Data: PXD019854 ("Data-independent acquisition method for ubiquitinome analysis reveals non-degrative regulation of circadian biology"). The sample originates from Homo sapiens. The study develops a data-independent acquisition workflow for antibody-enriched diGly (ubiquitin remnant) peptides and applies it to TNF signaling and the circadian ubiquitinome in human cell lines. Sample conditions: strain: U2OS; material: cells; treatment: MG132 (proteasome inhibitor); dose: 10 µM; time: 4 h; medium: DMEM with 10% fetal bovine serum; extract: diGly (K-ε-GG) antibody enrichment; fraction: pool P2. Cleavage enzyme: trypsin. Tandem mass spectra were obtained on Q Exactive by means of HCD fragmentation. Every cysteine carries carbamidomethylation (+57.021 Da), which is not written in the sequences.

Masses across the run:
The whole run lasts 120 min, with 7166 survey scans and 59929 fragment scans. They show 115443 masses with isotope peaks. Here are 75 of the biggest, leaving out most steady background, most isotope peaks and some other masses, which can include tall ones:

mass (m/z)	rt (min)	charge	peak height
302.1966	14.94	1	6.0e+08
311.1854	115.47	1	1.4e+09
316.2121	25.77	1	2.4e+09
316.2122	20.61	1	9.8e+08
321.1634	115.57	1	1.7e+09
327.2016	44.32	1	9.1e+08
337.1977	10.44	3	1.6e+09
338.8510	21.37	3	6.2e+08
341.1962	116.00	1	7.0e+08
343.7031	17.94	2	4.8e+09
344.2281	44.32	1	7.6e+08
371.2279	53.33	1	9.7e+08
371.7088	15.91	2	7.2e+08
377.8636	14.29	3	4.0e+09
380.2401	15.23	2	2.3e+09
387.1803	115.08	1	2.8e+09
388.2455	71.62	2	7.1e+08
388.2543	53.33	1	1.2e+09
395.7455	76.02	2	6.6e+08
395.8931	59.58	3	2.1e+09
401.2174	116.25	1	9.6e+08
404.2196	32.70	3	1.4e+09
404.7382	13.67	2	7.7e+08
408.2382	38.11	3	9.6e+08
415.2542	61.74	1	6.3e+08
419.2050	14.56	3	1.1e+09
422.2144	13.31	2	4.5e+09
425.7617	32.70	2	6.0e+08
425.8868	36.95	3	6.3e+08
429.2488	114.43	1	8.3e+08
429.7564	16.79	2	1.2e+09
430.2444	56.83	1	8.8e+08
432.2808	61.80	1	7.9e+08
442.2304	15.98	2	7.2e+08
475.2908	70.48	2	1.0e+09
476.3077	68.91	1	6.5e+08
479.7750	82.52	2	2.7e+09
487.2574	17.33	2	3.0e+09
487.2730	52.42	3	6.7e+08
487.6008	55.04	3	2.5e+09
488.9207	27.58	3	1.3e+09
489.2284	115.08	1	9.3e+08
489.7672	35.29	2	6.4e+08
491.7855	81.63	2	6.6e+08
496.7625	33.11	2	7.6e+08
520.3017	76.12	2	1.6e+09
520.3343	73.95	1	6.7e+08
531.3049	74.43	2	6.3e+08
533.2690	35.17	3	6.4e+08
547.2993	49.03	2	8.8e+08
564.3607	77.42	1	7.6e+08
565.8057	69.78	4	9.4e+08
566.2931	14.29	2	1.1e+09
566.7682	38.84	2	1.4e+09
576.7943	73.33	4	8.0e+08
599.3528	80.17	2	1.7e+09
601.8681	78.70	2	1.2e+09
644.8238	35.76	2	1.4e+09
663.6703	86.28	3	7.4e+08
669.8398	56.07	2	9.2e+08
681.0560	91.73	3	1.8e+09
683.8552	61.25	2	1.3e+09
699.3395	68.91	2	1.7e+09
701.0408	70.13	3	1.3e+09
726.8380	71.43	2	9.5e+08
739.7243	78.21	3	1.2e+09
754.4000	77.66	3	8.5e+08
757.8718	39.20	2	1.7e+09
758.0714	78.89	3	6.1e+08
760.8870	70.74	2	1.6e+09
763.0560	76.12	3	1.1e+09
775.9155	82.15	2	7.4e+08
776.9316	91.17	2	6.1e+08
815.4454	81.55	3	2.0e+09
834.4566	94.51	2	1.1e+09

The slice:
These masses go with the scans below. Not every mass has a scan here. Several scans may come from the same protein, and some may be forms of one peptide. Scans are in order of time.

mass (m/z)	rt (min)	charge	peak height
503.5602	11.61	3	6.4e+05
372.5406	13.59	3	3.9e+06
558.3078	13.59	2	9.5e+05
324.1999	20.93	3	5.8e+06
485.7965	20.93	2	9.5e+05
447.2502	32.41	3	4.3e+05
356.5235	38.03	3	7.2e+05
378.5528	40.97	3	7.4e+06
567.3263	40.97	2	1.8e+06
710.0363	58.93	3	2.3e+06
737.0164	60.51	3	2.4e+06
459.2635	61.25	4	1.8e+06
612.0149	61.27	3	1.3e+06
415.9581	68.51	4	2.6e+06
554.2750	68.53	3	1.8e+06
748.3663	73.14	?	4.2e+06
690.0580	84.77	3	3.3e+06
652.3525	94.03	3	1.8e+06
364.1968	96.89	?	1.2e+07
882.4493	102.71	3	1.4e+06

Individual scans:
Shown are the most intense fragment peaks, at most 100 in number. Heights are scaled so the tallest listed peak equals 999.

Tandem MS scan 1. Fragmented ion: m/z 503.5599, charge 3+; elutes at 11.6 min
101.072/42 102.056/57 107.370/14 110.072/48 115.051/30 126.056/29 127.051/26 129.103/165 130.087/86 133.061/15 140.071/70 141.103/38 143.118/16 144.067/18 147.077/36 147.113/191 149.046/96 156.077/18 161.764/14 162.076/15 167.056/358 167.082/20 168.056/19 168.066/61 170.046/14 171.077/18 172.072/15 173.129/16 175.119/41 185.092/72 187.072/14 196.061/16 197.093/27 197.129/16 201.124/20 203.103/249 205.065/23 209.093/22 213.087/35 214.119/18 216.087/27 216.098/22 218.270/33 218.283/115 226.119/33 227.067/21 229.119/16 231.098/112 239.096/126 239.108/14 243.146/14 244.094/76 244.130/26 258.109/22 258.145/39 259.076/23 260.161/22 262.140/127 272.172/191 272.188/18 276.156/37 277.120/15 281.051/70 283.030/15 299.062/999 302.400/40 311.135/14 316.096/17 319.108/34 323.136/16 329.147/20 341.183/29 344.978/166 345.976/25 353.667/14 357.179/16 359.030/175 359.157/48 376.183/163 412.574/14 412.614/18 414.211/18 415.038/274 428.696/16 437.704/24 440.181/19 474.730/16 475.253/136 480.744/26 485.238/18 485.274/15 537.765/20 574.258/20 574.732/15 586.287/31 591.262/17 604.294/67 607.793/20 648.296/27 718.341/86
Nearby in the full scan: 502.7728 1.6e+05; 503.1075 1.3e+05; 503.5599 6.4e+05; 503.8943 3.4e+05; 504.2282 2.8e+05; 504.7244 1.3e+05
Peak assignments: 102.056 = imm E, 129.103 = y1-H2O, 130.087 = y1-NH3, 147.113 = y1, 203.103 = a2, 213.087 = b2-H2O, 231.098 = b2, 244.130 = y2-H2O, 262.140 = y2, 319.108 = int M[Oxidation]GN, 329.147 = int VND, 359.157 = y3-NH3, 376.183 = y3, 414.211 = int GNK[GG], 475.253 = y4, 480.744 = y7 2+, 537.765 = y8 2+, 586.287 = y5-H2O, 604.294 = y5, 718.341 = y6
Shortlist:
  TEM[Oxidation]GNK[GG]NEVNDK (99%)
From: MAP3K12-binding inhibitory protein 1 (MBIP, Q9NS73)

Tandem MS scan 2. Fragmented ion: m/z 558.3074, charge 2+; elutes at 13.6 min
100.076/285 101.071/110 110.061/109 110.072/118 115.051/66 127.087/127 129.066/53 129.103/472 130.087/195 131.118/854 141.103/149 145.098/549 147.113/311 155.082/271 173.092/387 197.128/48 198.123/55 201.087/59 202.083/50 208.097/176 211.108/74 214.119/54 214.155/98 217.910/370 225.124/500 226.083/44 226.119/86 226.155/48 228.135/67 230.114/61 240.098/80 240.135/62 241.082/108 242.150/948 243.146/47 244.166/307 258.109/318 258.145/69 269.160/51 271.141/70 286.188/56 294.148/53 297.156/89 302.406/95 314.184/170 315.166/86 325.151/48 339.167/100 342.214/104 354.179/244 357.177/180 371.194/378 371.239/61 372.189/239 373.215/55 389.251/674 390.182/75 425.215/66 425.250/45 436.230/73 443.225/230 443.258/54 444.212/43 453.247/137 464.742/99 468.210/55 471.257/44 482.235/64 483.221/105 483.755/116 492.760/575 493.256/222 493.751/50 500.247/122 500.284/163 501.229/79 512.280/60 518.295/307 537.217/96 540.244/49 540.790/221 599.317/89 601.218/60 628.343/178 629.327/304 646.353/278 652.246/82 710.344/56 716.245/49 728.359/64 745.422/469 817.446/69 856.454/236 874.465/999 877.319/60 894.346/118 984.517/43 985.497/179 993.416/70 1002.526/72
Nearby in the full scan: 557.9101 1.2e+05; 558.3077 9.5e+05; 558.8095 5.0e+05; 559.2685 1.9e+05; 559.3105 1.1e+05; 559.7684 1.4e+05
Peak assignments: 101.071 = imm Q, 129.103 = y1-H2O, 130.087 = y1-NH3, 147.113 = y1, 214.155 = a2, 225.124 = b2-NH3, 228.135 = int VQ, 230.114 = int QE-CO, 240.098 = int QE-H2O, 242.150 = b2, 258.109 = int QE, 315.166 = y4-NH3 2+, 339.167 = int QEV-H2O, 354.179 = int EK[GG]-H2O, 357.177 = int QEV, 371.194 = b3, 371.239 = y2-H2O, 372.189 = int EK[GG], 373.215 = y5 2+, 389.251 = y2, 482.235 = int QEK[GG]-H2O, 492.760 = y7-H2O 2+, 493.256 = y7-NH3 2+, 500.247 = int QEK[GG], 500.284 = y3-H2O, 518.295 = y3, 599.317 = int VQEK[GG], 628.343 = y4-H2O, 629.327 = y4-NH3, 646.353 = y4, 710.344 = b6-NH3, 745.422 = y5, 856.454 = y6-H2O, 874.465 = y6, 984.517 = y7-H2O, 985.497 = y7-NH3, 1002.526 = y7
Shortlist:
  IQEVQEK[GG]K (99%)
From: Rho GTPase-activating protein 42 (ARHGAP42, A6NI28)

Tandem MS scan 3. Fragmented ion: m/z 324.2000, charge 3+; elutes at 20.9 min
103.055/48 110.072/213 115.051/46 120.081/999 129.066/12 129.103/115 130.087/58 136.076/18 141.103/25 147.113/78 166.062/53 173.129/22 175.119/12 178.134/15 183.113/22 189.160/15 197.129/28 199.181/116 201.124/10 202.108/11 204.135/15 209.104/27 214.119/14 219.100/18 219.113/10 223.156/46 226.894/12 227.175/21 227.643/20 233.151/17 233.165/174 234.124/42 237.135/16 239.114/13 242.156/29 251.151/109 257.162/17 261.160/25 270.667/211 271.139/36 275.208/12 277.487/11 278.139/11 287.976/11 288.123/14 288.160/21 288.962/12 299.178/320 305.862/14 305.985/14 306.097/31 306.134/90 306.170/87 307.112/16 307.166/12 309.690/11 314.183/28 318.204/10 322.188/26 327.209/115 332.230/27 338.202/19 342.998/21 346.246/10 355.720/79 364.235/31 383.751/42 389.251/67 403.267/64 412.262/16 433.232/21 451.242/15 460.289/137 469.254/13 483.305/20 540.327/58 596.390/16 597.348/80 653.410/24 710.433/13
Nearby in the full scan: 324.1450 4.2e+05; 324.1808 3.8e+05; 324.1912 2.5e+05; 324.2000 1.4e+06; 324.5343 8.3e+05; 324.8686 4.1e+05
Peak assignments: 110.072 = imm H, 120.081 = imm F, 129.103 = y1-H2O, 130.087 = y1-NH3, 147.113 = y1, 199.181 = int IL-CO, 209.104 = int HA, 223.156 = int LH-CO, 227.175 = int IL, 233.165 = a2, 251.151 = int LH, 261.160 = b2, 299.178 = y4 2+, 314.183 = int AK[GG], 322.188 = int LHA, 346.246 = a3, 355.720 = y5 2+, 364.235 = int ILH, 389.251 = y2, 412.262 = y6 2+, 451.242 = int HAK[GG], 460.289 = y3, 597.348 = y4, 710.433 = y5
Shortlist:
  FILHAK[GG]K (99%)
From: ATP-binding cassette sub-family E member 1 (ABCE1, P61221)

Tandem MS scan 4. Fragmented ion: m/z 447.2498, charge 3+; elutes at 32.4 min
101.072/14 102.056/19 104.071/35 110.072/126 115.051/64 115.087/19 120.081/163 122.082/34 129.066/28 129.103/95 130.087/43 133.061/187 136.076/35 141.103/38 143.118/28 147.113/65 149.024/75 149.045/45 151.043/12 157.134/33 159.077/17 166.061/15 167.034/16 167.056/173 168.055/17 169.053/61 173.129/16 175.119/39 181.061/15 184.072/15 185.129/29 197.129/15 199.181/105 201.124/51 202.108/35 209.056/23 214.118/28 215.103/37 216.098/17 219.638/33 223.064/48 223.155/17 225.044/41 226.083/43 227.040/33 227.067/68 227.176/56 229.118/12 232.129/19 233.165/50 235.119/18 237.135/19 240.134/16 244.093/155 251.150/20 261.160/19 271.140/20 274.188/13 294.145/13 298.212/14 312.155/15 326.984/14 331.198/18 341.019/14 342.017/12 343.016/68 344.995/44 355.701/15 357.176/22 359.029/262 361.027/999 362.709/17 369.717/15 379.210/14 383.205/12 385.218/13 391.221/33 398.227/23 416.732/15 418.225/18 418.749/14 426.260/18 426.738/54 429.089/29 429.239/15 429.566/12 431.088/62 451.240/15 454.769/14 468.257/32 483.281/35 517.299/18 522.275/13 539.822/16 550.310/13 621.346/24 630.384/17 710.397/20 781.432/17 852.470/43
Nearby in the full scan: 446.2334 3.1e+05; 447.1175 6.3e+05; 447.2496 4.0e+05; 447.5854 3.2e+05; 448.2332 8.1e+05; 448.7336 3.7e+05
Peak assignments: no assignments
Shortlist: no reliable match

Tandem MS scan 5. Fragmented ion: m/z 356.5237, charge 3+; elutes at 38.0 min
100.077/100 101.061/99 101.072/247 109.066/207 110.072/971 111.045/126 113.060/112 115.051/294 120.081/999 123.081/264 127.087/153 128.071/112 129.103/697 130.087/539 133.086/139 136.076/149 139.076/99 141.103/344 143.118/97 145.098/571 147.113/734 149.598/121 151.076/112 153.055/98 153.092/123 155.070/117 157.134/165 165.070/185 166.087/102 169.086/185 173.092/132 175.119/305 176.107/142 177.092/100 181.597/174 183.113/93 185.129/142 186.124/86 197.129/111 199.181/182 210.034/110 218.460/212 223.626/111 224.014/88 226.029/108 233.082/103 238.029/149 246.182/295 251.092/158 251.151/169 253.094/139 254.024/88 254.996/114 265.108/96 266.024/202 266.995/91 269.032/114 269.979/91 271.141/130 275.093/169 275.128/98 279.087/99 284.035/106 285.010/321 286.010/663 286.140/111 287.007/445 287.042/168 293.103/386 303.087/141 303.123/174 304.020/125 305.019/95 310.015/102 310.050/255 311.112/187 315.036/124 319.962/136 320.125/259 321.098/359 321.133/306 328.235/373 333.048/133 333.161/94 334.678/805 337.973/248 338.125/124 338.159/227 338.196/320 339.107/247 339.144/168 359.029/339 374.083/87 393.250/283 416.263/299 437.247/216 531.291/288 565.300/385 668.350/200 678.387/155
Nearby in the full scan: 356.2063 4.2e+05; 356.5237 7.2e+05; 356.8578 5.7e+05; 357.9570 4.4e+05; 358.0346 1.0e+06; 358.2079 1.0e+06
Peak assignments: 120.081 = imm F, 129.103 = y1-H2O, 130.087 = y1-NH3, 147.113 = y1, 197.129 = y3 2+, 246.182 = y2, 338.159 = b5 2+, 393.250 = y3, 565.300 = y5, 678.387 = y6
Shortlist:
  M[Oxidation]K[GG]LGDFVK (99%)
From: Histone lysine demethylase PHF8 (PHF8, Q9UPP1)

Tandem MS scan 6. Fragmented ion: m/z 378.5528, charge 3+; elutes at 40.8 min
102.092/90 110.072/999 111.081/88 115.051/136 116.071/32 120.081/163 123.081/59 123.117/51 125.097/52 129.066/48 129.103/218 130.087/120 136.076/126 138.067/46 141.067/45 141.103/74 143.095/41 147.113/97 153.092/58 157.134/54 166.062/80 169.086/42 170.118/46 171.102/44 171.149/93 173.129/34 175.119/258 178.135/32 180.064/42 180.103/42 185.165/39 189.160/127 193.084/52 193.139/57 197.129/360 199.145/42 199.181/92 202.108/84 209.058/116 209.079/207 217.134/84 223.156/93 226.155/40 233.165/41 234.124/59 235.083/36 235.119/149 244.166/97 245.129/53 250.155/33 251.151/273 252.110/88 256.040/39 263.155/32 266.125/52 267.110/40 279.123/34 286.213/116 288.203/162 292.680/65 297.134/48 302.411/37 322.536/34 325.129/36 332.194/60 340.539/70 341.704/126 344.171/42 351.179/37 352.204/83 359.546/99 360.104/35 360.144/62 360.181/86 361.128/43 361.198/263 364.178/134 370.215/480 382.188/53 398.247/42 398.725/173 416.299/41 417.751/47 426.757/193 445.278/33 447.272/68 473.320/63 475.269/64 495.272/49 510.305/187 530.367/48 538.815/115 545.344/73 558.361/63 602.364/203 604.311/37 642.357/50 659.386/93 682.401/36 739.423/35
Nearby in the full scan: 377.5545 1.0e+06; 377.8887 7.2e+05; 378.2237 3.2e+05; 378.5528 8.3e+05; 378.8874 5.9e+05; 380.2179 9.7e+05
Peak assignments: 110.072 = imm H, 175.119 = y1, 197.129 = a2, 288.203 = y2, 398.725 = y5 2+, 447.272 = a4, 475.269 = b4, 604.311 = b5, 642.357 = y4-NH3, 659.386 = y4
Shortlist:
  [Gln->pyro-Glu]-QLLHEK[GG]IR (95%)
From: ATP-binding cassette sub-family E member 1 (ABCE1, P61221)

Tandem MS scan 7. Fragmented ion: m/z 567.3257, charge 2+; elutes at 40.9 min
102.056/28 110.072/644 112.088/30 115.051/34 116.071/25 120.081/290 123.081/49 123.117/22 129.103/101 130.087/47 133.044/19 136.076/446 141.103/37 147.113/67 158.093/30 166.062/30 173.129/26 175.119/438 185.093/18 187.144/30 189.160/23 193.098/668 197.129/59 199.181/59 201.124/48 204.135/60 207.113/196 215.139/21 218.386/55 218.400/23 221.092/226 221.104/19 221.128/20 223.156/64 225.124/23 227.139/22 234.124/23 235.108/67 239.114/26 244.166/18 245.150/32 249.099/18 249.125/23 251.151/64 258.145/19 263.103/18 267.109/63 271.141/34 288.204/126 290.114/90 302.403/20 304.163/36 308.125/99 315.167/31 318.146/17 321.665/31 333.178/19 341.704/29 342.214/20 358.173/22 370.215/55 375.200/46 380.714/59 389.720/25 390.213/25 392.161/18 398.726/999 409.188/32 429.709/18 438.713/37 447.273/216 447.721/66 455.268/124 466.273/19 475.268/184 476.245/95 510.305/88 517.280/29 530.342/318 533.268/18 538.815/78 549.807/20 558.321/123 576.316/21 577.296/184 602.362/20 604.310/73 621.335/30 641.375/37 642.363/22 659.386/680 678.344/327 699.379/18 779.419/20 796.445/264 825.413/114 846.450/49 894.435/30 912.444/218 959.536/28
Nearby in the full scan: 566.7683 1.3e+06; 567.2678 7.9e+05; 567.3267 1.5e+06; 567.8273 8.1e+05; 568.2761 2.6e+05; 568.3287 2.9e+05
Same neutral mass as scan 6, in a different charge state and at about the same time. Shared peaks include that scan's b4, b5, y1, y2, y4 and y5 2+.
Peak assignments: 102.056 = imm E, 110.072 = imm H, 112.088 = imm R-NH3, 158.093 = y1-NH3, 175.119 = y1, 197.129 = a2, 207.113 = b2-H2O, 223.156 = int LH-CO, 225.124 = b2, 239.114 = int HE-CO, 249.099 = int HE-H2O, 251.151 = int LH, 267.109 = int HE, 288.204 = y2, 389.720 = y5-H2O 2+, 390.213 = y5-NH3 2+, 398.726 = y5 2+, 447.273 = a4, 455.268 = y6 2+, 475.268 = b4, 530.342 = y3, 558.321 = p-H2O 2+, 576.316 = a5, 604.310 = b5, 641.375 = y4-H2O, 642.363 = y4-NH3, 659.386 = y4, 779.419 = y5-NH3, 796.445 = y5, 846.450 = b6, 959.536 = b7
Shortlist:
  [Gln->pyro-Glu]-QLLHEK[GG]IR (99%)
From: ATP-binding cassette sub-family E member 1 (ABCE1, P61221)

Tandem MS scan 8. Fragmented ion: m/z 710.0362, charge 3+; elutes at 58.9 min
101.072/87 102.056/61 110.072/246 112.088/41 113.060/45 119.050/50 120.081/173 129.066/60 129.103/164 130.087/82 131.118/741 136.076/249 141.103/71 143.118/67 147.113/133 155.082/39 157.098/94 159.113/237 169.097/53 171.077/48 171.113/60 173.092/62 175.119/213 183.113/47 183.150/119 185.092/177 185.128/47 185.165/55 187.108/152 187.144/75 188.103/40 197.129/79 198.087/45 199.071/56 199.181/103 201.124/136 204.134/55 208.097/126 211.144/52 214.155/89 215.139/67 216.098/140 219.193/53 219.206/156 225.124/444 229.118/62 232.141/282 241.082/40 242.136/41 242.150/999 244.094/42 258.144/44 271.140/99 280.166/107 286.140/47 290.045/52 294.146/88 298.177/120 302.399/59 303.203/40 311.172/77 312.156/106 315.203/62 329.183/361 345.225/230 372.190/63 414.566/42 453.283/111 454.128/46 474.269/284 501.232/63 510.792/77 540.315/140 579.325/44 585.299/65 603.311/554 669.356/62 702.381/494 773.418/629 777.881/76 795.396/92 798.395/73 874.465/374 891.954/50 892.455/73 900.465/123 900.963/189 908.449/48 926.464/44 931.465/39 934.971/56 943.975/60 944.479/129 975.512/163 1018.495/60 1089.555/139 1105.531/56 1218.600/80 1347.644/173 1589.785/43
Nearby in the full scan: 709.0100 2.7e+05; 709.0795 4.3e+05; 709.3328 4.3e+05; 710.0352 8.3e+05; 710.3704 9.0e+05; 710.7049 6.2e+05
Peak assignments: 101.072 = imm Q, 102.056 = imm E, 112.088 = imm R-NH3, 143.118 = int AV-CO, 155.082 = int TA-H2O, 157.098 = int SP-CO, 171.113 = int AV, 173.092 = int TA, 175.119 = y1, 183.150 = int PI-CO, 185.092 = int SP, 188.103 = int QS-CO, 198.087 = int QS-H2O, 201.124 = int VE-CO, 211.144 = int PI, 214.155 = a2, 216.098 = int QS, 225.124 = b2-NH3, 229.118 = int VE, 232.141 = y2, 242.150 = b2, 244.094 = int EN, 280.166 = int SPI-H2O, 298.177 = int SPI, 311.172 = b3-H2O, 312.156 = b3-NH3, 329.183 = b3, 345.225 = y3, 372.190 = int K[GG]E, 453.283 = int PIK[GG], 474.269 = y4, 501.232 = int K[GG]EE, 540.315 = int SPIK[GG], 585.299 = y5-H2O, 603.311 = y5, 702.381 = y6, 773.418 = y7, 795.396 = y13 2+, 874.465 = y8, 891.954 = y15-NH3 2+, 892.455 = y15-NH3 2+ isotope, 900.465 = y15 2+, 900.963 = y15 2+ isotope, 934.971 = y16-H2O 2+, 943.975 = y16 2+, 944.479 = y16 2+ isotope, 975.512 = y9, 1089.555 = y10, 1218.600 = y11, 1347.644 = y12, 1589.785 = y13
Shortlist:
  LQSPIK[GG]EENTTAVEEIGR (99%)
From: MAP3K12-binding inhibitory protein 1 (MBIP, Q9NS73)

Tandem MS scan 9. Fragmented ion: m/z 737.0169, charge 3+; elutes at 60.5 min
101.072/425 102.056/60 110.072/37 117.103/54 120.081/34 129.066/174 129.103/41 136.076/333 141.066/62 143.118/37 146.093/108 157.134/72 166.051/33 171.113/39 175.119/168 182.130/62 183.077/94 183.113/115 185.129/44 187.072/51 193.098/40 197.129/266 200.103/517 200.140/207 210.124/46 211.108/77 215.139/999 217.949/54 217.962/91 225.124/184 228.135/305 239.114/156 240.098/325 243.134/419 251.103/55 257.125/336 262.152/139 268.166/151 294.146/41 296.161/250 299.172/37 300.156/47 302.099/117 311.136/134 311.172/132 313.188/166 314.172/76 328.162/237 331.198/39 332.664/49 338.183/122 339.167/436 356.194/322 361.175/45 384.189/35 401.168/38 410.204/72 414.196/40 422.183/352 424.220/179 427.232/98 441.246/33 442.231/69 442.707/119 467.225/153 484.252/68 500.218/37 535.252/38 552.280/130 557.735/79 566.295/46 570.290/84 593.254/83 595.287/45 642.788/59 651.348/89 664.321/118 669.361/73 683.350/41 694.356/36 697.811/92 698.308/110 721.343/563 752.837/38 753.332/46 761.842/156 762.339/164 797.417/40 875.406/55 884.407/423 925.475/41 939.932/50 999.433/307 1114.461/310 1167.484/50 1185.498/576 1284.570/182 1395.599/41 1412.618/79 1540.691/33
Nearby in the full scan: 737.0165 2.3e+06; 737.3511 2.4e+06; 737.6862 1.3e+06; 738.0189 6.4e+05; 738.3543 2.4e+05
Peak assignments: 101.072 = imm Q, 102.056 = a1, 136.076 = imm Y, 143.118 = int VA-CO, 157.134 = int LA-CO, 171.113 = int VA, 175.119 = y1, 185.129 = int LA, 187.072 = int AD, 200.103 = int AQ, 200.140 = int QV-CO, 215.139 = a2, 225.124 = b2-H2O, 228.135 = int QV, 243.134 = b2, 257.125 = int QQ, 262.152 = y2, 296.161 = b3-H2O, 299.172 = int QVA, 302.099 = int ADD, 313.188 = int LAQ, 314.172 = b3, 328.162 = int AQQ, 332.664 = y4 2+, 356.194 = int QQV, 361.175 = y5 2+, 401.168 = int VADD, 414.196 = int QVAD, 422.183 = y3, 424.220 = b4-H2O, 427.232 = int AQQV, 441.246 = int LAQQ, 442.231 = b4, 442.707 = y6 2+, 484.252 = int QQVQ, 500.218 = y7 2+, 552.280 = b5-H2O, 557.735 = y8 2+, 570.290 = b5, 593.254 = y9 2+, 642.788 = y10 2+, 651.348 = b6-H2O, 664.321 = y4, 669.361 = b6, 697.811 = y11-H2O 2+, 698.308 = y11-NH3 2+, 721.343 = y5, 761.842 = y12-H2O 2+, 762.339 = y12-NH3 2+, 797.417 = b7, 875.406 = y14-H2O 2+, 884.407 = y6, 925.475 = b8, 939.932 = y15-NH3 2+, 999.433 = y7, 1114.461 = y8, 1167.484 = y9-H2O, 1185.498 = y9, 1284.570 = y10, 1395.599 = y11-NH3, 1412.618 = y11, 1540.691 = y12
Shortlist:
  ELAQQVQQVADDYGK[GG]CSR (99%)
From: Probable ATP-dependent RNA helicase DDX17 (DDX17, Q92841)

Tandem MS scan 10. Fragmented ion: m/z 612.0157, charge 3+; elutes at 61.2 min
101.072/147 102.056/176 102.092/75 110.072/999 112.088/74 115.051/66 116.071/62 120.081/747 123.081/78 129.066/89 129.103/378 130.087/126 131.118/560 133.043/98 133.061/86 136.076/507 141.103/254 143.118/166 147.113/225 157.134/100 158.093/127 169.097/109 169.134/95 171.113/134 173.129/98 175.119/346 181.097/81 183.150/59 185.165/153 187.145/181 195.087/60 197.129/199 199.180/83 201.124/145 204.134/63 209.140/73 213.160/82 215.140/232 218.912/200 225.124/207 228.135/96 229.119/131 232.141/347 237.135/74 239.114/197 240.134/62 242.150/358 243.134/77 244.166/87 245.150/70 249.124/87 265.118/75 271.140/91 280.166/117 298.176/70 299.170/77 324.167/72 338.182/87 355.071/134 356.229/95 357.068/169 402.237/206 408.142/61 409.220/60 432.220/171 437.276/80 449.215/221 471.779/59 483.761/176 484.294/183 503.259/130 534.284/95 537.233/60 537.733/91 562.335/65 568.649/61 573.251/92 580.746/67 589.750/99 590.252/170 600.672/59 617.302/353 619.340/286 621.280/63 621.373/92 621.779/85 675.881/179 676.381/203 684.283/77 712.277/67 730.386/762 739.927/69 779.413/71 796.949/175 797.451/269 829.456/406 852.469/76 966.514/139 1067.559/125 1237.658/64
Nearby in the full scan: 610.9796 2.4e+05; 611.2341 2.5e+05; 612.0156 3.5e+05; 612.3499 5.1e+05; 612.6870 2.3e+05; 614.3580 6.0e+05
Peak assignments: 101.072 = imm Q, 102.056 = imm E, 110.072 = imm H, 112.088 = imm R-NH3, 158.093 = y1-NH3, 175.119 = y1, 181.097 = y3 2+, 225.124 = b2-NH3, 232.141 = y2, 242.150 = b2, 299.170 = int LNA, 338.182 = int THV, 409.220 = int GITH, 432.220 = y4, 483.761 = y9 2+, 484.294 = b3, 503.259 = y5, 534.284 = y10 2+, 617.302 = y6, 619.340 = y12 2+, 675.881 = y13 2+, 676.381 = y13 2+ isotope, 730.386 = y7, 796.949 = y14 2+, 797.451 = y14 2+ isotope, 829.456 = y8, 852.469 = y15-NH3 2+, 966.514 = y9, 1067.559 = y10, 1237.658 = y12
Shortlist:
  LQK[GG]LGITHVLNAAEGR (99%)
From: Dual specificity protein phosphatase 3 (DUSP3, P51452)

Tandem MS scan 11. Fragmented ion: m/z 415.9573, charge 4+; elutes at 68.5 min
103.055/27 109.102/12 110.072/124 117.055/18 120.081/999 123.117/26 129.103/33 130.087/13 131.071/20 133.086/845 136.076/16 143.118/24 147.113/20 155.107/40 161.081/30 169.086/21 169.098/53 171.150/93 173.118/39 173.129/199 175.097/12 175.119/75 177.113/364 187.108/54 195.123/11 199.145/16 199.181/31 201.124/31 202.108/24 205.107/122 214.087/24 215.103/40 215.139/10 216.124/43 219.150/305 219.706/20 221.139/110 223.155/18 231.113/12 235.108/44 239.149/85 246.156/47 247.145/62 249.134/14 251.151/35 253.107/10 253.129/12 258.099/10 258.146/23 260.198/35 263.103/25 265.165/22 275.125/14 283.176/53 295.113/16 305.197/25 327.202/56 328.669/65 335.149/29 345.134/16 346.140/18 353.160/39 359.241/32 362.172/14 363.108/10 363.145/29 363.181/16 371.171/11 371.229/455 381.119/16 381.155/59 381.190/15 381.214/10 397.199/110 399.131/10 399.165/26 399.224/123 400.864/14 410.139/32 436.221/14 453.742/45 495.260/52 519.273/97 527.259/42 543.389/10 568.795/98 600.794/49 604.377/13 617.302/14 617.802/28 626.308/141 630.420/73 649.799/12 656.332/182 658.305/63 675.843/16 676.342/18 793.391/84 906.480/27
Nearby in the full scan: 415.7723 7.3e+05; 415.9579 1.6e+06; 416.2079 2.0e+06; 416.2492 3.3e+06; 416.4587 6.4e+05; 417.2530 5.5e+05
Peak assignments: 110.072 = imm H, 120.081 = imm F, 175.119 = y1, 219.150 = a2, 246.156 = y2, 247.145 = b2, 328.669 = y5 2+, 359.241 = y3, 362.172 = int VDF, 397.199 = y6 2+, 400.864 = y9 3+, 410.139 = int DFM[Oxidation], 453.742 = y7 2+, 495.260 = y8-CH4SO 2+, 519.273 = y4, 527.259 = y8 2+, 568.795 = y9-CH4SO 2+, 600.794 = y9 2+, 626.308 = y10-CH4SO 2+, 649.799 = y10-NH3 2+, 656.332 = y5, 658.305 = y10 2+, 793.391 = y6, 906.480 = y7
Shortlist:
  FVVDFM[Oxidation]LHHCIAR (99%)
From: Bcl-2 homologous antagonist/killer (BAK1, Q16611)

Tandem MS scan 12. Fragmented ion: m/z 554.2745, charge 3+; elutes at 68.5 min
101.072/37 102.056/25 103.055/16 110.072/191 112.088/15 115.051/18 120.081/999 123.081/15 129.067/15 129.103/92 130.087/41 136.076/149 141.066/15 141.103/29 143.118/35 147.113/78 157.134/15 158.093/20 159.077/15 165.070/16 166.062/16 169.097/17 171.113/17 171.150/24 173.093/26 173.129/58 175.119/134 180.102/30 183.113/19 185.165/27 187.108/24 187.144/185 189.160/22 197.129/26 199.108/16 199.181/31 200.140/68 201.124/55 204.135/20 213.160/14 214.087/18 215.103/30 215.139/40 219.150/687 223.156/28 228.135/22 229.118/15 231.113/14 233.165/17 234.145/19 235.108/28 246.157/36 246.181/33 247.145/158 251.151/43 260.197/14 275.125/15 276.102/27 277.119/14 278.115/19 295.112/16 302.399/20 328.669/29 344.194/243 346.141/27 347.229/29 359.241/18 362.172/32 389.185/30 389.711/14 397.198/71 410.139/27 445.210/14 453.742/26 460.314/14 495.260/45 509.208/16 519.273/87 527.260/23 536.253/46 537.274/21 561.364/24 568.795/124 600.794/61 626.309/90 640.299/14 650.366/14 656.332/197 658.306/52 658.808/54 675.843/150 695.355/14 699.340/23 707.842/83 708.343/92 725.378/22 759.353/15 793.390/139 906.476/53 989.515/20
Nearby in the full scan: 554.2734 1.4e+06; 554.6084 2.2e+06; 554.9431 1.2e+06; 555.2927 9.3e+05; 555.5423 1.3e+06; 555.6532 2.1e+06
The same neutral mass as scan 11, in a different charge state and at about the same time. The peaks in common include that scan's y5 2+, y6, y6 2+, y7, y7 2+, y8 2+, y9 2+ and y10 2+.
Peak assignments: 110.072 = imm H, 112.088 = imm R-NH3, 120.081 = imm F, 158.093 = y1-NH3, 175.119 = y1, 187.108 = int VD-CO, 215.103 = int VD, 219.150 = a2, 223.156 = int LH-CO, 246.157 = y2, 247.145 = b2, 251.151 = int LH, 275.125 = int HH, 295.112 = int FM[Oxidation], 328.669 = y5 2+, 359.241 = y3, 362.172 = int VDF, 397.198 = y6 2+, 410.139 = int DFM[Oxidation], 453.742 = y7 2+, 495.260 = y8-CH4SO 2+, 509.208 = int VDFM[Oxidation], 519.273 = y4, 527.260 = y8 2+, 568.795 = y9-CH4SO 2+, 600.794 = y9 2+, 626.309 = y10-CH4SO 2+, 656.332 = y5, 658.306 = y10 2+, 658.808 = y10 2+ isotope, 675.843 = y11-CH4SO 2+, 707.842 = y11 2+, 708.343 = b11 2+, 793.390 = y6, 906.476 = y7, 989.515 = y8-CH4SO
Shortlist:
  FVVDFM[Oxidation]LHHCIAR (99%)
From: Bcl-2 homologous antagonist/killer (BAK1, Q16611)

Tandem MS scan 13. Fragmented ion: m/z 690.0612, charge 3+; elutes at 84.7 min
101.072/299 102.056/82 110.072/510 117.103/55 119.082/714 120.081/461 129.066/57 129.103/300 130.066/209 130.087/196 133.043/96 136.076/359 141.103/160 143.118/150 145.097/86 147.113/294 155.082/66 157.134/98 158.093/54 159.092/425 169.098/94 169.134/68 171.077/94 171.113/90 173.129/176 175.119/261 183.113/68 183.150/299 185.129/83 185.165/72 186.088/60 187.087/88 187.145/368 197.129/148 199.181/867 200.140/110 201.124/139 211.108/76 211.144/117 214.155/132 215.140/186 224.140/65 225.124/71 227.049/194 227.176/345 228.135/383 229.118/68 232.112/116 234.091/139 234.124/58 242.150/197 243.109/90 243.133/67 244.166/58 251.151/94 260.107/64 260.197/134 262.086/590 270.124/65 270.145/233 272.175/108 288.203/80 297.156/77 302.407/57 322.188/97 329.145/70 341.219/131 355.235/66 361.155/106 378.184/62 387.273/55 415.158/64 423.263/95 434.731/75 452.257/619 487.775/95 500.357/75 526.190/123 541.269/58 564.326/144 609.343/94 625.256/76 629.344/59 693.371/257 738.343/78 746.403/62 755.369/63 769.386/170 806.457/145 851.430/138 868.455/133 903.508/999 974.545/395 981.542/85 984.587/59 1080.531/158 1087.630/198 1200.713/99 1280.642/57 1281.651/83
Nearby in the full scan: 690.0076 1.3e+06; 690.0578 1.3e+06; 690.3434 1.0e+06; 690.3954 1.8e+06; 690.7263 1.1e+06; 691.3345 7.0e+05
Peak assignments: 101.072 = imm Q, 102.056 = imm E, 120.081 = imm F, 158.093 = y1-NH3, 175.119 = y1, 199.181 = a2, 227.176 = b2, 322.188 = y2, 329.145 = int NDV, 355.235 = b3, 415.158 = int NAND, 452.257 = y6 2+, 487.775 = y7 2+, 564.326 = y3, 693.371 = y4, 769.386 = b7, 806.457 = y5, 851.430 = b8-NH3, 868.455 = b8, 903.508 = y6, 974.545 = y7, 981.542 = b9, 1087.630 = y8, 1200.713 = y9
Shortlist:
  LIQNANDVLIAPLEK[GG]FR (90%)
From: Rho GTPase-activating protein 42 (ARHGAP42, A6NI28)

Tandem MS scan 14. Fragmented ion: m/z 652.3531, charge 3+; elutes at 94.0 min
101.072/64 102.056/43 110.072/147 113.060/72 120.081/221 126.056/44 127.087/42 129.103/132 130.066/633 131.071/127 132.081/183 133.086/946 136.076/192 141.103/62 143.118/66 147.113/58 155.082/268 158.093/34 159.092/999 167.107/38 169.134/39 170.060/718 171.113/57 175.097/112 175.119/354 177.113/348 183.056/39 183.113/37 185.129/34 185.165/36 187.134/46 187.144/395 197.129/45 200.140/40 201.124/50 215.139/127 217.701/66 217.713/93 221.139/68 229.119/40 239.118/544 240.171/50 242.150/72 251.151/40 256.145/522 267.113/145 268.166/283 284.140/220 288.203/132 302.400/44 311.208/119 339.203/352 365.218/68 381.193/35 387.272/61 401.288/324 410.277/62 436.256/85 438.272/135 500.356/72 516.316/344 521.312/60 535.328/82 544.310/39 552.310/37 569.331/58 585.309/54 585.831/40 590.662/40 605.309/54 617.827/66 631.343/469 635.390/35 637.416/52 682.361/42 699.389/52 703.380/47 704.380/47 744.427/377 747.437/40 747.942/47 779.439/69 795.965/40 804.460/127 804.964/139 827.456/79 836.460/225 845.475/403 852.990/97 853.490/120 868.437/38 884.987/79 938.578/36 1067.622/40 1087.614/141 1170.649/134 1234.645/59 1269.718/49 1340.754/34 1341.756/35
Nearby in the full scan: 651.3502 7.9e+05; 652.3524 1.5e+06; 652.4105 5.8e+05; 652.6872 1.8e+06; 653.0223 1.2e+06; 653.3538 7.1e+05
Peak assignments: 158.093 = y1-NH3, 159.092 = imm W, 175.119 = y1, 242.150 = int GLA, 256.145 = a2, 268.166 = int PGL, 284.140 = b2, 288.203 = y2, 339.203 = int PGLA, 365.218 = int PPGL, 381.193 = b3, 401.288 = y3, 436.256 = int PPGLA, 438.272 = int PGLAV, 516.316 = y4, 535.328 = int PPGLAV, 544.310 = y8 2+, 585.309 = int PGLAVM[Oxidation], 585.831 = y9-CH4SO 2+, 617.827 = y9 2+, 631.343 = y5, 744.427 = y6, 804.460 = y14-CH4SO 2+, 804.964 = y14-CH4SO 2+ isotope, 827.456 = y7-H2O, 836.460 = y14 2+, 845.475 = y7, 852.990 = y15-CH4SO 2+, 853.490 = y15-CH4SO 2+ isotope, 868.437 = b8, 884.987 = y15 2+, 1087.614 = y8, 1170.649 = y9-CH4SO, 1234.645 = y9, 1269.718 = y10-CH4SO, 1340.754 = y11-CH4SO, 1341.756 = y11-CH4SO isotope
Shortlist:
  WPPGLAVM[Oxidation]K[GG]TIDDLLR (99%)
From: E3 ubiquitin-protein ligase RAD18 (RAD18, Q9NS91)

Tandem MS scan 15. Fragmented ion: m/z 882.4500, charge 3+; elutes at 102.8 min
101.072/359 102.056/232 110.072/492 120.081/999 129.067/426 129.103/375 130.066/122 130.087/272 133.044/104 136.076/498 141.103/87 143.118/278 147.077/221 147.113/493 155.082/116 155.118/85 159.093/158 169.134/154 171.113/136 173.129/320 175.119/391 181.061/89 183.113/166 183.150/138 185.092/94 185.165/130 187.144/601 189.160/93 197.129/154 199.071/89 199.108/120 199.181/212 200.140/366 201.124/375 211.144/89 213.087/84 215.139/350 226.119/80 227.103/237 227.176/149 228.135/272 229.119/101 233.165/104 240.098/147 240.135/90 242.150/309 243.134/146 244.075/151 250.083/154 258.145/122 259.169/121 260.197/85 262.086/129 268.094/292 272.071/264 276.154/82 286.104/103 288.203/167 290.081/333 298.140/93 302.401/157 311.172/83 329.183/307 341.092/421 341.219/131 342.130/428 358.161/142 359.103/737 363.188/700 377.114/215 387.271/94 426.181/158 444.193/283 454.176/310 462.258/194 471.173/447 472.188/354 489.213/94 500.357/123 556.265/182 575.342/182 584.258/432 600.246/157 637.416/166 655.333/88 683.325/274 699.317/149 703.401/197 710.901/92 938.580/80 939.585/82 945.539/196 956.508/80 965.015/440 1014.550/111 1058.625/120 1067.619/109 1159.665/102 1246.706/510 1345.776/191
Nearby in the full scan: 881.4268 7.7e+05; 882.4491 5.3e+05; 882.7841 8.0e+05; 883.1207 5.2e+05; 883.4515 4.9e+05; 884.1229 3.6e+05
Peak assignments: 101.072 = imm Q, 102.056 = a1, 129.103 = y1-H2O, 130.087 = y1-NH3, 133.044 = imm C(cam), 147.113 = y1, 258.145 = y2-H2O, 262.086 = a2, 272.071 = b2-H2O, 276.154 = y2, 290.081 = b2, 311.172 = int SLQ-H2O, 329.183 = int SLQ, 341.219 = int LQV, 342.130 = int PED, 358.161 = int DEL, 359.103 = b3-H2O, 363.188 = y3, 377.114 = b3, 462.258 = y4, 471.173 = int PEDE, 472.188 = b4-H2O, 489.213 = int CSLQ, 575.342 = y5, 584.258 = int PEDEL, 600.246 = b5-H2O, 683.325 = int PEDELV, 699.317 = b6-H2O, 703.401 = y6, 945.539 = y7, 956.508 = y16-NH3 2+, 965.015 = y16 2+, 1014.550 = y17 2+, 1058.625 = y8, 1159.665 = y9, 1246.706 = y10, 1345.776 = y11
Shortlist:
  ECSLQVPEDELVSTLK[GG]QLVSEK (99%)
From: Ubiquitin-like protein 4A (UBL4A, P11441)

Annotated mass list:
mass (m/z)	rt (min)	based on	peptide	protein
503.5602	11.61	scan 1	TEM[Oxidation]GNK[GG]NEVNDK	MBIP
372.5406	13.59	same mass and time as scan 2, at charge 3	IQEVQEK[GG]K	ARHGAP42
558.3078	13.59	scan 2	IQEVQEK[GG]K	ARHGAP42
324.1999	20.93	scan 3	FILHAK[GG]K	ABCE1
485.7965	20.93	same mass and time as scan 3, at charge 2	FILHAK[GG]K	ABCE1
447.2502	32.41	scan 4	no label	-
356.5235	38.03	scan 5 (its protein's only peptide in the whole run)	M[Oxidation]K[GG]LGDFVK	PHF8 (rests on one peptide)
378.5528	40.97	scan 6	[Gln->pyro-Glu]-QLLHEK[GG]IR	ABCE1
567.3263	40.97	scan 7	[Gln->pyro-Glu]-QLLHEK[GG]IR	ABCE1
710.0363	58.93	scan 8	LQSPIK[GG]EENTTAVEEIGR	MBIP
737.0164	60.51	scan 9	ELAQQVQQVADDYGK[GG]CSR	DDX17
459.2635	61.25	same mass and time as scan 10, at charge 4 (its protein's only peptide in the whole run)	LQK[GG]LGITHVLNAAEGR	DUSP3 (rests on one peptide)
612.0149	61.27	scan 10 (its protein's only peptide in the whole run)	LQK[GG]LGITHVLNAAEGR	DUSP3 (rests on one peptide)
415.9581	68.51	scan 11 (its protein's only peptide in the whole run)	FVVDFM[Oxidation]LHHCIAR	BAK1 (rests on one peptide)
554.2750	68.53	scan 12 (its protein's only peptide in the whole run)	FVVDFM[Oxidation]LHHCIAR	BAK1 (rests on one peptide)
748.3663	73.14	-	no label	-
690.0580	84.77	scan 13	LIQNANDVLIAPLEK[GG]FR	ARHGAP42
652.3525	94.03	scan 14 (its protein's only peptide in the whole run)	WPPGLAVM[Oxidation]K[GG]TIDDLLR	RAD18 (rests on one peptide)
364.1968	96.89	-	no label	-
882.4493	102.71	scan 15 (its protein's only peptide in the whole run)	ECSLQVPEDELVSTLK[GG]QLVSEK	UBL4A (rests on one peptide)

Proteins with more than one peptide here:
- Scans 1 and 8: 2 peptides of MAP3K12-binding inhibitory protein 1 (MBIP, Q9NS73). These scans cover residues 89-118 of its 344 residues.
- Scans 2 and 13: 2 peptides of Rho GTPase-activating protein 42 (ARHGAP42, A6NI28). These scans cover residues 104-120 and 185-192 of its 874 residues.
- Scans 3, 6 and 7: 2 peptides of ATP-binding cassette sub-family E member 1 (ABCE1, P61221). These scans cover residues 426-433 and 507-513 of its 599 residues.